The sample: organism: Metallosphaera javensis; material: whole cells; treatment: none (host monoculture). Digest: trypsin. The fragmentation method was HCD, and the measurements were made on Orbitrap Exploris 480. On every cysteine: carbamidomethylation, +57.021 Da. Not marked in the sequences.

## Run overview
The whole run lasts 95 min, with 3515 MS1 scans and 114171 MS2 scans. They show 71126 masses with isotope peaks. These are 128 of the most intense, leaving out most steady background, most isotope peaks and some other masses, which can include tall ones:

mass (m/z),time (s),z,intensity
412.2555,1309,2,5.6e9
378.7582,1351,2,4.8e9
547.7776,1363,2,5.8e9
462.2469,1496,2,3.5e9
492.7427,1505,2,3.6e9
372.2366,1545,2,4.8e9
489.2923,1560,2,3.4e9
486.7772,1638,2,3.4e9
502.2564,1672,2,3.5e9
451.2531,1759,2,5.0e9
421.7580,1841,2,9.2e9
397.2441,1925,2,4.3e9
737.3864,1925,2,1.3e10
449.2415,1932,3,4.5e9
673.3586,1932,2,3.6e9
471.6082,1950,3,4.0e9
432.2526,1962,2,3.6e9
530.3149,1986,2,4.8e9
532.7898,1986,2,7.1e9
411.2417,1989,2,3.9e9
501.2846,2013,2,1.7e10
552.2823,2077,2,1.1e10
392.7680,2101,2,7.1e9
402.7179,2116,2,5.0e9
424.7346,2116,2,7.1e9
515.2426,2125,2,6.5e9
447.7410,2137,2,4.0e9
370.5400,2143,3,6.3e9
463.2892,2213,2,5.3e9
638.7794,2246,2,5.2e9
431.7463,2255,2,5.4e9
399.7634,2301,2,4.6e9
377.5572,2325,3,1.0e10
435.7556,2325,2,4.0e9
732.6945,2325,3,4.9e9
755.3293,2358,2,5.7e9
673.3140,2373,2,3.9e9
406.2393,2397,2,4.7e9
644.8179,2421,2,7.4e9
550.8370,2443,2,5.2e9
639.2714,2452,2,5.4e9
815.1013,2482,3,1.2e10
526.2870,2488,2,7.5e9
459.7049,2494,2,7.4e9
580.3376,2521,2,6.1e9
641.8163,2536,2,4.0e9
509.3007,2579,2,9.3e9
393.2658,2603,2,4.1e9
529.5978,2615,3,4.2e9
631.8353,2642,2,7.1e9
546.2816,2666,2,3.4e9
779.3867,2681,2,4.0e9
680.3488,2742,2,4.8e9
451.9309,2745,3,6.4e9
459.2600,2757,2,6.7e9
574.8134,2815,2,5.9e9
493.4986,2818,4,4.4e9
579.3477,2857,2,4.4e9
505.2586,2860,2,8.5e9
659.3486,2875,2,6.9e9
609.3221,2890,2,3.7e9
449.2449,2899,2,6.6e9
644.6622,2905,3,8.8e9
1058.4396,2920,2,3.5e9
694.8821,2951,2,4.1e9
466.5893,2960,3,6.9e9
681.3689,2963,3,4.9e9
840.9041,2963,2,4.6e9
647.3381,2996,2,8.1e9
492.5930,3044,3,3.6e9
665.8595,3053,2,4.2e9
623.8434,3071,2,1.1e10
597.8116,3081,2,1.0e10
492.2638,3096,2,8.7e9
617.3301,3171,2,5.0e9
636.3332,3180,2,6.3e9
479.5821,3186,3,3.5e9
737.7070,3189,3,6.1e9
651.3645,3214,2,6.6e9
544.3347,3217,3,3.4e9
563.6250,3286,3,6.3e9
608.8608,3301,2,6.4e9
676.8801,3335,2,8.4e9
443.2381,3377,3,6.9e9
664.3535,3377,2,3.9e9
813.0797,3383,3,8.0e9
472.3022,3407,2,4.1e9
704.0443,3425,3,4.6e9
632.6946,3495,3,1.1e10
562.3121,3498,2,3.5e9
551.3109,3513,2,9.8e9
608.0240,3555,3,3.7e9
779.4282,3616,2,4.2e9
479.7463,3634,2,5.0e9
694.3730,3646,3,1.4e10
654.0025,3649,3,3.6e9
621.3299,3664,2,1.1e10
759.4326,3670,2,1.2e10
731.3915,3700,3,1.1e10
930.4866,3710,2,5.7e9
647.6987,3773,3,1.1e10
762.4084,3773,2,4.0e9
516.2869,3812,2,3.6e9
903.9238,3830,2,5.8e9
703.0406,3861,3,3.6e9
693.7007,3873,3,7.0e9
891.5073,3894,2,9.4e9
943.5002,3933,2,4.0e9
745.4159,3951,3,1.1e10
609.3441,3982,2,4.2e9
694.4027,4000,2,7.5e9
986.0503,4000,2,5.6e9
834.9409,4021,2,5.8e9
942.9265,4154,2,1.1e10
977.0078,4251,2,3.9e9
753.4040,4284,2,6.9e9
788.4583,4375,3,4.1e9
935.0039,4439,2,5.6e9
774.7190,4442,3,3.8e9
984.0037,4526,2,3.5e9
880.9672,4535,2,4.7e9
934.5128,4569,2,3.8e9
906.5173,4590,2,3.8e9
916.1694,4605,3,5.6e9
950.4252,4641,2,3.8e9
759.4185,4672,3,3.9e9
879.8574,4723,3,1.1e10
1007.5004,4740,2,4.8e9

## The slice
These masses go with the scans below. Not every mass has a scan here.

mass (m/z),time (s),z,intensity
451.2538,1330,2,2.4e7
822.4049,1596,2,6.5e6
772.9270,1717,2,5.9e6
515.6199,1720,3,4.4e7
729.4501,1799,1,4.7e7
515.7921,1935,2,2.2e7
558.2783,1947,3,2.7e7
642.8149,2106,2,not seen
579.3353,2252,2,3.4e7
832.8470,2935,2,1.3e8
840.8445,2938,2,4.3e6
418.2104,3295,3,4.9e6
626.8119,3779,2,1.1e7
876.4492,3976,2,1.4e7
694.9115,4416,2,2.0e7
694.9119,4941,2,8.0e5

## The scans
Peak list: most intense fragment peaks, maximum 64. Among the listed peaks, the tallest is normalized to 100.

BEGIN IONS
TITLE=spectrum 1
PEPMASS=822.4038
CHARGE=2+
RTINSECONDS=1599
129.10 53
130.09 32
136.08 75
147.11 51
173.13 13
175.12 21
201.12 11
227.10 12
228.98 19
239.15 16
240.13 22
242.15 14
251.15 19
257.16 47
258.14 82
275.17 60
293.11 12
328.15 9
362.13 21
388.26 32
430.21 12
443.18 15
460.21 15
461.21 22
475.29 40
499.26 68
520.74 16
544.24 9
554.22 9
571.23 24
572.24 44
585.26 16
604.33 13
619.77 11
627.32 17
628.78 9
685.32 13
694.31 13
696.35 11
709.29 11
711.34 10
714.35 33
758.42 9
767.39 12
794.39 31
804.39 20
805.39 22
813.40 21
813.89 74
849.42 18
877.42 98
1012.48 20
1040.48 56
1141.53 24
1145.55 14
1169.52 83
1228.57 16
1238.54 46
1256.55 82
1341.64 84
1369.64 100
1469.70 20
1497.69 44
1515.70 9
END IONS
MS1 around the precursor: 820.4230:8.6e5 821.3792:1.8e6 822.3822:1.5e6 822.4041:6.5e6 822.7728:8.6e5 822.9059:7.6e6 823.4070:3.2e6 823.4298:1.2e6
Likeliest peptide: RVQDQSYYESLQK (prob. 0.99)
Annotated peaks:
  129.10 y(1)-H2O
  130.09 y(1)-NH3
  136.08 immonium Y
  147.11 y(1)
  173.13 int SL-CO
  201.12 int SL
  239.15 b(2)-NH3
  242.15 int LQ
  257.16 y(2)-H2O
  258.14 y(2)-NH3
  275.17 y(2)
  293.11 int YE
  388.26 y(3)
  430.21 b(7)-H2O++
  475.29 y(4)
  499.26 b(4)
  520.74 b(8)++
  585.26 b(9)++
  604.33 y(5)
  619.77 b(10)-H2O++
  627.32 b(5)
  628.78 b(10)++
  685.32 b(11)++
  696.35 b(6)-H2O
  714.35 b(6)
  767.39 y(6)
  813.40 precursor-H2O++
  813.89 precursor-NH3++
  849.42 a(7)
  877.42 b(7)
  1012.48 a(8)
  1040.48 b(8)
  1141.53 a(9)
  1145.55 y(9)
  1169.52 b(9)
  1228.57 a(10)
  1238.54 b(10)-H2O
  1256.55 b(10)
  1341.64 a(11)
  1369.64 b(11)
  1469.70 y(12)-H2O
  1497.69 b(12)

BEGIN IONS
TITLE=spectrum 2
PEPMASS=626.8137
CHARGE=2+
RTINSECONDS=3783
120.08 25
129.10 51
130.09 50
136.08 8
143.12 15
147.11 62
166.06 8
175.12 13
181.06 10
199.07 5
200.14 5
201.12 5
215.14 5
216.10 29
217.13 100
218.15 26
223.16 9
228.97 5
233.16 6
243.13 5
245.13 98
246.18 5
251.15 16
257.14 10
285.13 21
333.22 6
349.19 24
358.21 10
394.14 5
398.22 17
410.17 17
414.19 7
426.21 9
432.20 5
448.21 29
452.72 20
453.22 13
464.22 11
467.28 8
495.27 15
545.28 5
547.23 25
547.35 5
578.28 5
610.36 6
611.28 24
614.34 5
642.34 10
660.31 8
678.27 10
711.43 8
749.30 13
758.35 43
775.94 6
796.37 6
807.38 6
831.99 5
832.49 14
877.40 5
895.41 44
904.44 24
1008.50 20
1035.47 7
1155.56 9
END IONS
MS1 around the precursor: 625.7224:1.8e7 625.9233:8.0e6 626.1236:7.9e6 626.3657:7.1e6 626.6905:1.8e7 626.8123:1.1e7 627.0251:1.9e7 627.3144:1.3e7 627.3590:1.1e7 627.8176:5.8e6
Likeliest peptide: PFIHFFDMAK (prob. 0.99)
Annotated peaks:
  120.08 immonium F
  129.10 y(1)-H2O
  130.09 y(1)-NH3
  147.11 y(1)
  200.14 y(2)-H2O
  201.12 y(2)-NH3
  217.13 a(2)
  218.15 y(2)
  223.16 int IH-CO
  245.13 b(2)
  251.15 int IH
  257.14 int HF-CO
  285.13 int HF
  349.19 y(3)
  358.21 b(3)
  394.14 int FDM
  398.22 int FIH
  410.17 int FFD
  432.20 int HFF
  448.21 y(7)++
  452.72 b(7)++
  464.22 y(4)
  467.28 a(4)
  495.27 b(4)
  545.28 int FIHF
  547.23 int HFFD
  578.28 y(9)++
  611.28 y(5)
  614.34 a(5)
  642.34 b(5)
  758.35 y(6)
  877.40 y(7)-H2O
  895.41 y(7)
  904.44 b(7)
  1008.50 y(8)
  1035.47 b(8)
  1155.56 y(9)

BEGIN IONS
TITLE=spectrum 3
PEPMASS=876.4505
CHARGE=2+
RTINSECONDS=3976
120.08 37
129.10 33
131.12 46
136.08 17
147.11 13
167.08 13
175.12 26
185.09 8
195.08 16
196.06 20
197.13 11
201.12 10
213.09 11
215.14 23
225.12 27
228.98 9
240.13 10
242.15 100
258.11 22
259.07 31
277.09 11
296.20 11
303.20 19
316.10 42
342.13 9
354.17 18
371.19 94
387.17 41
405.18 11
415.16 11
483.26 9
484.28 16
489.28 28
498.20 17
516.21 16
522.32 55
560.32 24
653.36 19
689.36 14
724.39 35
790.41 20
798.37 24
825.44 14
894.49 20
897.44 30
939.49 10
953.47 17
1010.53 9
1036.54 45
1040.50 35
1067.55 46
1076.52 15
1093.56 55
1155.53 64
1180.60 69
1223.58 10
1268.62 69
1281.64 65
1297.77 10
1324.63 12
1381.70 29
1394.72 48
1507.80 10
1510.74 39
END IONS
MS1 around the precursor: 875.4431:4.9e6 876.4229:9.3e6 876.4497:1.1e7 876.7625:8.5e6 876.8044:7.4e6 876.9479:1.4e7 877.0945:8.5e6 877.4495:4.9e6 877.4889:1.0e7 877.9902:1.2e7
Likeliest peptide: LQEILDSYTEAWGVK (prob. 0.90)
Annotated peaks:
  129.10 y(1)-H2O
  136.08 immonium Y
  147.11 y(1)
  225.12 b(2)-NH3
  242.15 b(2)
  303.20 y(3)
  354.17 b(3)-NH3
  371.19 b(3)
  387.17 int EAW
  484.28 b(4)
  489.28 y(4)
  560.32 y(5)
  689.36 y(6)
  790.41 y(7)
  953.47 y(8)
  1040.50 y(9)
  1155.53 y(10)
  1268.62 y(11)
  1381.70 y(12)
  1510.74 y(13)

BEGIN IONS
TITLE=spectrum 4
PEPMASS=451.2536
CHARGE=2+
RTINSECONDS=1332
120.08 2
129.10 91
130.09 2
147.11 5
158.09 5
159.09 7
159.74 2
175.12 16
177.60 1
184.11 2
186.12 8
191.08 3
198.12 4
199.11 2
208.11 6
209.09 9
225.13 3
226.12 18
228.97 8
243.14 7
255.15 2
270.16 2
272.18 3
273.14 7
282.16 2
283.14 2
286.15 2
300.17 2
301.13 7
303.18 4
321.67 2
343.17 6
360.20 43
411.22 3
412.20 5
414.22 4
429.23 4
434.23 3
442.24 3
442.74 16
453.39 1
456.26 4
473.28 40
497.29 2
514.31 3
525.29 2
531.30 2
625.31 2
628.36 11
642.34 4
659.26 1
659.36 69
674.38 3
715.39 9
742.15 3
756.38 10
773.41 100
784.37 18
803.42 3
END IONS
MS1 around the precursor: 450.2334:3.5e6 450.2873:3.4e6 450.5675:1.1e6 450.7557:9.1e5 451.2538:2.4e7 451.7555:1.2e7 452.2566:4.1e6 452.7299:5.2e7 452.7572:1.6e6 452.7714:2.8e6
Likeliest peptide: KNWLGGAR (prob. 0.99)
Annotated peaks:
  158.09 y(1)-NH3
  159.09 immonium W
  175.12 y(1)
  225.13 b(2)-H2O
  226.12 b(2)-NH3
  243.14 b(2)
  273.14 int NW-CO
  286.15 y(3)-NH3
  300.17 b(5)++
  301.13 int NW
  303.18 y(3)
  321.67 y(6)-NH3++
  343.17 y(4)-NH3
  360.20 y(4)
  411.22 b(3)-H2O
  412.20 b(3)-NH3
  414.22 int NWL
  429.23 b(3)
  442.24 precursor-H2O++
  442.74 precursor-NH3++
  456.26 y(5)-NH3
  473.28 y(5)
  525.29 b(4)-NH3
  642.34 y(6)-NH3
  659.36 y(6)
  756.38 y(7)-NH3
  773.41 y(7)

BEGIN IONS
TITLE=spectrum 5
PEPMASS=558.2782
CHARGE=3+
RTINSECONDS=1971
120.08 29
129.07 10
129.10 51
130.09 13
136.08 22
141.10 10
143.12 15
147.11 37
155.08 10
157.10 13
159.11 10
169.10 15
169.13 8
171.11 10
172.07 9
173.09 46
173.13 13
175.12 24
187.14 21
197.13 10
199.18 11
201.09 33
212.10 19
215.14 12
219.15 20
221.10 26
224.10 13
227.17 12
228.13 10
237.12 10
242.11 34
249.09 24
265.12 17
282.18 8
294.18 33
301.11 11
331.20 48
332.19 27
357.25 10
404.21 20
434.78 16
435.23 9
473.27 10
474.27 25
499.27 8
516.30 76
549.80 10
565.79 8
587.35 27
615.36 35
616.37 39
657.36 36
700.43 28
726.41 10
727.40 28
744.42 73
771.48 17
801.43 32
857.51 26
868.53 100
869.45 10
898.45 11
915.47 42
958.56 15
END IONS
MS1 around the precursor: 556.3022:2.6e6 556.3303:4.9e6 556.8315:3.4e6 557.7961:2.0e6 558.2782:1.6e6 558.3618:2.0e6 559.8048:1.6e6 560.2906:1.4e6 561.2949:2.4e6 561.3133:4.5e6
Likeliest peptide: not identified

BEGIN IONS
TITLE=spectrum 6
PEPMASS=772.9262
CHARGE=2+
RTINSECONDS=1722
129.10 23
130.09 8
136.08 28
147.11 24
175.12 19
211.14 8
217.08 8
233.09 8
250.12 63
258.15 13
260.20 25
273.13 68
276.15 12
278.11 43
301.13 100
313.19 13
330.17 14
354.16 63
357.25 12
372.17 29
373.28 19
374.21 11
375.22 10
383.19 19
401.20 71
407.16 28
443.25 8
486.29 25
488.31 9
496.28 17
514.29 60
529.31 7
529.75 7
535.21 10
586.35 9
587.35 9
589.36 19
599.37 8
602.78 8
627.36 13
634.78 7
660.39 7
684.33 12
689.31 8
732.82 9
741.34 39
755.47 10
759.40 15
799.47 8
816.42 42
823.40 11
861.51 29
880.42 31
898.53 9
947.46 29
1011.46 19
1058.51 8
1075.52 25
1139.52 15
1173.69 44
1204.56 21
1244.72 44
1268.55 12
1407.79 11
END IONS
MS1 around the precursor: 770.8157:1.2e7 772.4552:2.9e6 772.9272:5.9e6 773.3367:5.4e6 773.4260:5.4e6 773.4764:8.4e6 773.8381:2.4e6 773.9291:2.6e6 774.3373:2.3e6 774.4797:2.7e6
Likeliest peptide: HYAPSKPLYLVEK (prob. 0.99)
Annotated peaks:
  129.10 y(1)-H2O
  130.09 y(1)-NH3
  136.08 immonium Y
  147.11 y(1)
  258.15 y(2)-H2O
  273.13 a(2)
  276.15 y(2)
  301.13 b(2)
  313.19 int PSK
  354.16 b(3)-H2O
  372.17 b(3)
  374.21 int PLY
  375.22 y(3)
  486.29 y(8)-H2O++
  488.31 y(4)
  587.35 y(10)++
  861.51 y(7)
  1173.69 y(10)
  1244.72 y(11)
  1407.79 y(12)

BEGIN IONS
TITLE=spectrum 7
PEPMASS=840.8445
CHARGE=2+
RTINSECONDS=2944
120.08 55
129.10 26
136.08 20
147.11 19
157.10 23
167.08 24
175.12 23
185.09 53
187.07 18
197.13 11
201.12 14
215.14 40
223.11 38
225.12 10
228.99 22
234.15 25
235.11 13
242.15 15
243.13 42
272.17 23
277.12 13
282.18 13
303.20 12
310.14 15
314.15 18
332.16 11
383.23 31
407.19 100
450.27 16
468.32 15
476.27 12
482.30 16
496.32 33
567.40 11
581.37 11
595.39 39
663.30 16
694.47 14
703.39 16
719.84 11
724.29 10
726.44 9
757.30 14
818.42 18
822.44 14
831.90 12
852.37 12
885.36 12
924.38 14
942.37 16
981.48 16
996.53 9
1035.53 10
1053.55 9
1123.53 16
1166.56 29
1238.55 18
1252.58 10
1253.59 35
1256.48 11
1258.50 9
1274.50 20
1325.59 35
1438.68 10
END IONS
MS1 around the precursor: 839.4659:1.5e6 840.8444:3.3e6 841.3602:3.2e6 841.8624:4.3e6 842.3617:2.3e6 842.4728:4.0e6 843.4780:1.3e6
Likeliest peptide: TPGGEEGEGAGM[Oxidation]GGAPSFG (prob. 0.90)
Annotated peaks:
  120.08 immonium F
  223.11 y(2)
  310.14 y(3)
  314.15 int PSF-H2O
  332.16 int PSF
  407.19 y(4)
  757.30 b(8)
  885.36 b(10)
  924.38 y(11)
  942.37 b(11)
  1256.48 b(15)-H2O
  1274.50 b(15)
Probably mixed in: GELQSGQYDVQGLMR/2 at m/z 840.90, with y(1) 175.12, b(2) 187.07, y(4) 476.27, y(6) 703.39, y(7) 818.42, y(8) 981.48, y(10) 1166.56, y(11) 1253.59

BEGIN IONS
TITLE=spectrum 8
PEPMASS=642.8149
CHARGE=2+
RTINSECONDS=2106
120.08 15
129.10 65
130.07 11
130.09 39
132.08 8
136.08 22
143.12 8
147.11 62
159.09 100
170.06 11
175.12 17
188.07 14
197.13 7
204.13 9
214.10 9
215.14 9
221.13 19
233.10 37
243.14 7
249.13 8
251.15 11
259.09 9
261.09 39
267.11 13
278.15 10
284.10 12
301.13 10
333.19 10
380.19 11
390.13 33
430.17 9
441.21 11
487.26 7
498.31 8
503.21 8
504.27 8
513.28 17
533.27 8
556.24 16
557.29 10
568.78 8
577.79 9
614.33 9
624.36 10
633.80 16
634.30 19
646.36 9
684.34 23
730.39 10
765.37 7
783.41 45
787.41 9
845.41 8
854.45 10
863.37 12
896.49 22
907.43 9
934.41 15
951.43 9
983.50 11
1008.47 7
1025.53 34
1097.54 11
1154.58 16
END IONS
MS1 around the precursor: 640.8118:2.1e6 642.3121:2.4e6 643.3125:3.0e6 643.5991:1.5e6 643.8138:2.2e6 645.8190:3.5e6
Likeliest peptide: WNEAHLEAWK with an M+1 precursor (prob. 0.99)
Annotated peaks:
  129.10 y(1)-H2O
  130.09 y(1)-NH3
  147.11 y(1)
  159.09 immonium W
  284.10 b(2)-NH3
  301.13 b(2)
  333.19 y(2)
  380.19 int HLE
  430.17 b(3)
  533.27 y(4)
  633.80 precursor-NH3++
  634.30 precursor-NH3++ M+1
  646.36 y(5)
  783.41 y(6)
  854.45 y(7)
  863.37 b(7)-NH3
  934.41 b(8)-NH3
  951.43 b(8)
  983.50 y(8)
  1097.54 y(9)

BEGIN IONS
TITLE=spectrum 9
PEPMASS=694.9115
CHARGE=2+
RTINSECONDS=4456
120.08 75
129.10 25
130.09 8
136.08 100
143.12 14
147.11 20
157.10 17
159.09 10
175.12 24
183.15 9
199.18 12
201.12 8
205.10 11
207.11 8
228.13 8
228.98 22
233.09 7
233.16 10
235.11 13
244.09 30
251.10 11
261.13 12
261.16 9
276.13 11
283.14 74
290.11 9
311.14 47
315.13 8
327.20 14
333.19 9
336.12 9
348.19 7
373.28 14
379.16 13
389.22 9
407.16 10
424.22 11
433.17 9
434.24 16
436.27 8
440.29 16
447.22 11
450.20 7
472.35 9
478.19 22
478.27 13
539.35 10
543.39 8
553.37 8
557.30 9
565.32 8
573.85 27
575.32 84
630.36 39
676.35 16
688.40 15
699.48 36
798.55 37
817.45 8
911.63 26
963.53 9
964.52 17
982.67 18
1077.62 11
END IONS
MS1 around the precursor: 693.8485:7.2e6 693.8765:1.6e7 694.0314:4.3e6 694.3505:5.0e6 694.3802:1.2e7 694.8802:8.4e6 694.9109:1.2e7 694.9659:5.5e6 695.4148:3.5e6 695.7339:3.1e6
Likeliest peptide: AGDYAIVGVAVLLK (prob. 0.99)
Annotated peaks:
  129.10 y(1)-H2O
  130.09 y(1)-NH3
  136.08 immonium Y
  147.11 y(1)
  228.13 int GVA
  244.09 b(3)
  327.20 int VGVA
  336.12 int GDY
  348.19 int YAI
  373.28 y(3)
  379.16 a(4)
  407.16 b(4)
  450.20 a(5)
  472.35 y(4)
  478.19 b(5)
  543.39 y(5)
  699.48 y(7)
  798.55 y(8)
  911.63 y(9)
  982.67 y(10)
Probably mixed in: FYLFQLPPSFK/2 at m/z 693.88, with b(2) 311.14, b(3) 424.22, y(4) 478.27, y(5) 575.32, y(6) 688.40, y(8) 963.53

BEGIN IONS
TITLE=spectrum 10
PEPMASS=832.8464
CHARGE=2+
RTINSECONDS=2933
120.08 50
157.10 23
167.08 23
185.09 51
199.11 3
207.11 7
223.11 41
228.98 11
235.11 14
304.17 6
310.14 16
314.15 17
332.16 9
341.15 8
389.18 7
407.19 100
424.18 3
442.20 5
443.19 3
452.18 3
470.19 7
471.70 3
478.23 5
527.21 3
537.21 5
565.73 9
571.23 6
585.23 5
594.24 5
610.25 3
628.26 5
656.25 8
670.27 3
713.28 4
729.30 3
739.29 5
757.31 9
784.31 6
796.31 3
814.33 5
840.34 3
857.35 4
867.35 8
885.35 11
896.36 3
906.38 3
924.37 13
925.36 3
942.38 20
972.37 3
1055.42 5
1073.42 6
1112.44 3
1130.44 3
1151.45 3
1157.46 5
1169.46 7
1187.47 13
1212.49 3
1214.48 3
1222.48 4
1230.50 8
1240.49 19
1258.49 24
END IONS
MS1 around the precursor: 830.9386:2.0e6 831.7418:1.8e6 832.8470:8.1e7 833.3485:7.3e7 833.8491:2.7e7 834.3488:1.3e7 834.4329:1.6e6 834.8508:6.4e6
Compared with scan 7, this peptide measures about 16.00 Da lighter. Shared peaks include scan 7's b(8), b(10), b(11), y(2), y(3) and y(4). Shifted by that mass: that scan's b(15) to 1258.49.
Likeliest peptide: TPGGEEGEGAGMGGAPSFG (prob. 0.99)
Annotated peaks:
  120.08 immonium F
  157.10 int PS-CO
  167.08 int PS-H2O
  185.09 int PS
  199.11 b(2)
  207.11 int SF-CO
  223.11 y(2)
  235.11 int SF
  310.14 y(3)
  314.15 int PSF-H2O
  332.16 int PSF
  341.15 int PGGE
  389.18 y(4)-H2O
  407.19 y(4)
  424.18 b(5)-H2O
  442.20 b(5)
  470.19 int PGGEE
  478.23 y(5)
  527.21 int PGGEEG
  571.23 b(6)
  610.25 b(7)-H2O
  628.26 b(7)
  729.30 a(8)
  739.29 b(8)-H2O
  757.31 b(8)
  796.31 b(9)-H2O
  814.33 b(9)
  867.35 b(10)-H2O
  885.35 b(10)
  924.37 b(11)-H2O
  942.38 b(11)
  1055.42 b(12)-H2O
  1073.42 b(12)
  1112.44 b(13)-H2O
  1130.44 b(13)
  1169.46 b(14)-H2O
  1187.47 b(14)
  1240.49 b(15)-H2O
  1258.49 b(15)

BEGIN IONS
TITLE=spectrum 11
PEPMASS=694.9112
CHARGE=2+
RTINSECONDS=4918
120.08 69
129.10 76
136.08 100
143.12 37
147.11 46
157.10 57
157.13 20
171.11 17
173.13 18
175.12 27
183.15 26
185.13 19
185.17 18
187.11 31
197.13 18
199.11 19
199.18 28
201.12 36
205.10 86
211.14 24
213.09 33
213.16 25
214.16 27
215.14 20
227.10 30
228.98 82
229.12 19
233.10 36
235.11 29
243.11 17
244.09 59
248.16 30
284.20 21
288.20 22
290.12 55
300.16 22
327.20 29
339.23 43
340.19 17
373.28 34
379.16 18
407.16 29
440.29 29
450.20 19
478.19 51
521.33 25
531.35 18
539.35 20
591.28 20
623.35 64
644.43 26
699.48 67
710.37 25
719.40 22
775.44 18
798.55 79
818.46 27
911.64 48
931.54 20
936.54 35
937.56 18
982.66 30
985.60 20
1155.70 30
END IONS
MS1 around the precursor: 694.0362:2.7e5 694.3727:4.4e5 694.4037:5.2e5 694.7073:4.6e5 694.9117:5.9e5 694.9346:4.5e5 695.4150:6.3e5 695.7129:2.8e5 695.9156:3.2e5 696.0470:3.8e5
Same precursor as scan 9, but 8 min later. The peaks in common include scan 9's b(4), b(5), y(1), y(3), y(7), y(8), y(9) and y(10).
Likeliest peptide: AGDYAIVGVAVLLK (prob. 0.99)
Annotated peaks:
  129.10 y(1)-H2O
  136.08 immonium Y
  147.11 y(1)
  244.09 b(3)
  284.20 int AIV
  327.20 int VGVA
  373.28 y(3)
  379.16 a(4)
  407.16 b(4)
  450.20 a(5)
  478.19 b(5)
  591.28 b(6)
  699.48 y(7)
  798.55 y(8)
  911.64 y(9)
  982.66 y(10)
Probably mixed in: TMGLNQVIVAITK/2 at m/z 694.40, with b(2) 233.10, y(2) 248.16, b(3) 290.12, y(5) 531.35, y(6) 644.43, y(9) 985.60

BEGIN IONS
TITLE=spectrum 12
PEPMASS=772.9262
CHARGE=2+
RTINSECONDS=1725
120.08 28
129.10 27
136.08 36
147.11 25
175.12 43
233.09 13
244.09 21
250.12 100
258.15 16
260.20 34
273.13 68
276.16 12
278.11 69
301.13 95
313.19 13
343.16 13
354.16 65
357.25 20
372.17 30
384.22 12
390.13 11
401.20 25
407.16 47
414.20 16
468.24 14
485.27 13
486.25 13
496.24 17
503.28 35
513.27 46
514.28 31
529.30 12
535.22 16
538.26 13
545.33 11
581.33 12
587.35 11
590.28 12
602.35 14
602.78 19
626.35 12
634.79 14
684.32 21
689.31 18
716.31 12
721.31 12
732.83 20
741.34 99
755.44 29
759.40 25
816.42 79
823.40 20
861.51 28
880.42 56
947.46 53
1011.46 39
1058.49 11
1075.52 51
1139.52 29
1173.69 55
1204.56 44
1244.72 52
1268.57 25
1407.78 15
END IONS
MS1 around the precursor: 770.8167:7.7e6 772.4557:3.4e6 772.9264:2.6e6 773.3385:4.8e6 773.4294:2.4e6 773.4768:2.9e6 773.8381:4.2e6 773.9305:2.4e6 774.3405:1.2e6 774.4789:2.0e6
The same precursor as scan 6 and at about the same time. The peaks in common include that scan's b(3), y(1), y(2), y(7), y(10), y(10)++, y(11) and y(12).
Likeliest peptide: HYAPSKPLYLVEK (prob. 0.99)
Annotated peaks:
  129.10 y(1)-H2O
  136.08 immonium Y
  147.11 y(1)
  258.15 y(2)-H2O
  273.13 a(2)
  276.16 y(2)
  301.13 b(2)
  313.19 int PSK
  354.16 b(3)-H2O
  372.17 b(3)
  384.22 int APSK
  587.35 y(10)++
  626.35 b(11)-H2O++
  861.51 y(7)
  1173.69 y(10)
  1244.72 y(11)
  1407.78 y(12)

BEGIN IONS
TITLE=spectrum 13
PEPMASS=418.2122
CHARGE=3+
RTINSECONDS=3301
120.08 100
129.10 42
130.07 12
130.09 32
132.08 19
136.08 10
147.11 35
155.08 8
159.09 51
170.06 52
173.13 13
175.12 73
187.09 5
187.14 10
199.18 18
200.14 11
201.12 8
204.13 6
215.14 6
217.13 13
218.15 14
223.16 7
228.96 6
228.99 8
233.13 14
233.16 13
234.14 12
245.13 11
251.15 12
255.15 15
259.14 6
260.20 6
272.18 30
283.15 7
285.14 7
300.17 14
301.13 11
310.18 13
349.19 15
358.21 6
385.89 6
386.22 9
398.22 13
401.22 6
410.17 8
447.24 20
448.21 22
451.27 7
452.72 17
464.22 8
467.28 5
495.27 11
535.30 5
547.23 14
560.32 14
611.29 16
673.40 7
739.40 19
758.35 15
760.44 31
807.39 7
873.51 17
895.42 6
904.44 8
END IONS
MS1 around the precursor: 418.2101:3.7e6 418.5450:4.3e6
The same neutral mass as scan 2, at another charge, but 8 min earlier. Shared peaks include scan 2's y(1), y(2), y(3), y(4), y(5), y(6), y(7) and y(7)++.
Likeliest peptide: PFIHFFDMAK (prob. 0.99)
Annotated peaks:
  120.08 immonium F
  129.10 y(1)-H2O
  130.09 y(1)-NH3
  147.11 y(1)
  201.12 y(2)-NH3
  217.13 a(2)
  218.15 y(2)
  245.13 b(2)
  349.19 y(3)
  358.21 b(3)
  398.22 int FIH
  410.17 int FFD
  448.21 y(7)++
  452.72 b(7)++
  464.22 y(4)
  467.28 a(4)
  495.27 b(4)
  547.23 int HFFD
  611.29 y(5)
  758.35 y(6)
  895.42 y(7)
  904.44 b(7)

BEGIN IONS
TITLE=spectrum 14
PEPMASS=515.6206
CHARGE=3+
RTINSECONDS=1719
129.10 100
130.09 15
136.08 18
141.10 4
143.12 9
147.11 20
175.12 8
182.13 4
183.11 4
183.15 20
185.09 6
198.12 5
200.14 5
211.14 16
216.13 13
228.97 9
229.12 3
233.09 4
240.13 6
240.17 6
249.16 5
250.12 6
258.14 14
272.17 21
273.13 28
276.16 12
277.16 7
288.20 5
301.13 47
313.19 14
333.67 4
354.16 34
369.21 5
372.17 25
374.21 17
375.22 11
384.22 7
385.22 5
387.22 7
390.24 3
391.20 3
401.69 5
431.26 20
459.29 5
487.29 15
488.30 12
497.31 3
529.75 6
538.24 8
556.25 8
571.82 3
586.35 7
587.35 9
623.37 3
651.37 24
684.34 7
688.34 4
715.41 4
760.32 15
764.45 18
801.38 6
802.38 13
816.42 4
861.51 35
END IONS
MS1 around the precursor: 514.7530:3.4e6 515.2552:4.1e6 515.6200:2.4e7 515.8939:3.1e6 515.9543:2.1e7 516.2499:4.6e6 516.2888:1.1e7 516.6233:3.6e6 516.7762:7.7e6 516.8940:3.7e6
Same neutral mass as scan 6, at another charge and at about the same time. The peaks in common include scan 6's b(2), b(3), y(1), y(2), y(3), y(4), y(7) and y(10)++.
Likeliest peptide: HYAPSKPLYLVEK (prob. 0.99)
Annotated peaks:
  129.10 y(1)-H2O
  130.09 y(1)-NH3
  136.08 immonium Y
  147.11 y(1)
  183.15 int PL-CO
  185.09 int PS
  198.12 int SK-H2O
  211.14 int PL
  216.13 int SK
  229.12 int VE
  249.16 int LY-CO
  258.14 y(2)-H2O
  273.13 a(2)
  276.16 y(2)
  277.16 int LY
  301.13 b(2)
  313.19 int PSK
  333.67 b(6)-H2O++
  354.16 b(3)-H2O
  372.17 b(3)
  374.21 int PLY
  375.22 y(3)
  384.22 int APSK
  390.24 int LYL
  391.20 b(7)++
  431.26 y(7)++
  487.29 int PLYL
  488.30 y(4)
  538.24 b(5)-H2O
  556.25 b(5)
  587.35 y(10)++
  651.37 y(5)
  684.34 b(6)
  764.45 y(6)
  861.51 y(7)

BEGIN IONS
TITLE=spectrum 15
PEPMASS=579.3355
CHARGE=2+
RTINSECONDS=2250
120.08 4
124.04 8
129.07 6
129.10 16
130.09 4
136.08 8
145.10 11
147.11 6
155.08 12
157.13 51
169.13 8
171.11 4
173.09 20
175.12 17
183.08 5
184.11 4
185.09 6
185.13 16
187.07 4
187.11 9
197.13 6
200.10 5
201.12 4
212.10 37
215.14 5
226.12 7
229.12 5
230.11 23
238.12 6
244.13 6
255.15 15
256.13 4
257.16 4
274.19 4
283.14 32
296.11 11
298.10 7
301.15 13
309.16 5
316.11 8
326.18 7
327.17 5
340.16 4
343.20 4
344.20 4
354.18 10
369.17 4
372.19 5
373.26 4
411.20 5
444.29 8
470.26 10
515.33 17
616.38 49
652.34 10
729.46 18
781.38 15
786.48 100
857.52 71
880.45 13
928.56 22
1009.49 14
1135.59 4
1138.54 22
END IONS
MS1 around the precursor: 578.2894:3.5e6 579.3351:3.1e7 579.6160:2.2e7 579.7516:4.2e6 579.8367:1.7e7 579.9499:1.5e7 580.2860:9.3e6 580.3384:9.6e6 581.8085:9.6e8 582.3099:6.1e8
Likeliest peptide: GATAAGLTAAVVR (prob. 0.99)
Annotated peaks:
  129.07 b(2)
  145.10 int AT-CO
  155.08 int AT-H2O
  171.11 int GL
  173.09 int AT
  175.12 y(1)
  197.13 int LT-H2O
  200.10 int AAG
  212.10 b(3)-H2O
  215.14 int LT
  226.12 int ATA-H2O
  230.11 b(3)
  244.13 int ATA
  257.16 y(2)-NH3
  274.19 y(2)
  283.14 b(4)-H2O
  301.15 b(4)
  343.20 int AGLT
  344.20 a(5)
  354.18 b(5)-H2O
  372.19 b(5)
  373.26 y(3)
  411.20 b(6)-H2O
  444.29 y(4)
  515.33 y(5)
  616.38 y(6)
  729.46 y(7)
  786.48 y(8)
  857.52 y(9)
  928.56 y(10)
Probably mixed in: ALEADVEEVEYREGK/3 at m/z 579.62, with y(1) 147.11, b(2) 185.13, y(5) 652.34, y(6) 781.38, y(7) 880.45, y(8) 1009.49, y(9) 1138.54

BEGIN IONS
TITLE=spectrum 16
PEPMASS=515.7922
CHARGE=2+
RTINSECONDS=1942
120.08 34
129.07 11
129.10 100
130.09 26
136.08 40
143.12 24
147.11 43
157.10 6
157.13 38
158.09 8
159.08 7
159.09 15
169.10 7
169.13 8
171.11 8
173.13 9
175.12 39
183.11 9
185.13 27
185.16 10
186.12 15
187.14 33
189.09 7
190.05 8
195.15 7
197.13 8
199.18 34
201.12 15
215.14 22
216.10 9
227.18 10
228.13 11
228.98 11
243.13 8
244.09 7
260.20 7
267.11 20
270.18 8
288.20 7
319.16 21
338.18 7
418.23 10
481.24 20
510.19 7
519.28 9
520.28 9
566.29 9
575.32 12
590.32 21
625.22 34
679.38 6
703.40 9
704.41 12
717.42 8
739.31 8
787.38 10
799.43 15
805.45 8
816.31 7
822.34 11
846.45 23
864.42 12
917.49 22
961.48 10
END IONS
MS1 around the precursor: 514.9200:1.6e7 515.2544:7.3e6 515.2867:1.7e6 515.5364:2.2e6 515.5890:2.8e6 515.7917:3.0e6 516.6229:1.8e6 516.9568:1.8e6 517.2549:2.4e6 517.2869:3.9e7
Likeliest peptide: LAEENTLLK (prob. 0.90)
Annotated peaks:
  129.10 y(1)-H2O
  130.09 y(1)-NH3
  147.11 y(1)
  157.13 a(2)
  185.13 b(2)
  260.20 y(2)
  717.42 y(6)
  846.45 y(7)
  917.49 y(8)

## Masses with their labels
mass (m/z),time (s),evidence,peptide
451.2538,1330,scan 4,KNWLGGAR
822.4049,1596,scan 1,RVQDQSYYESLQK
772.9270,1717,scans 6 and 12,HYAPSKPLYLVEK
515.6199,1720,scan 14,HYAPSKPLYLVEK
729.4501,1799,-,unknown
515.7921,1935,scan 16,LAEENTLLK
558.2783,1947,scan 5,unknown
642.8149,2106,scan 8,WNEAHLEAWK with an M+1 precursor
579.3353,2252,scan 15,GATAAGLTAAVVR
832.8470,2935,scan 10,TPGGEEGEGAGMGGAPSFG
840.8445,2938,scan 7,TPGGEEGEGAGM[Oxidation]GGAPSFG
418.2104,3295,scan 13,PFIHFFDMAK
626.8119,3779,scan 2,PFIHFFDMAK
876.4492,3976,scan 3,LQEILDSYTEAWGVK
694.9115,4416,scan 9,AGDYAIVGVAVLLK
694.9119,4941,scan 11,AGDYAIVGVAVLLK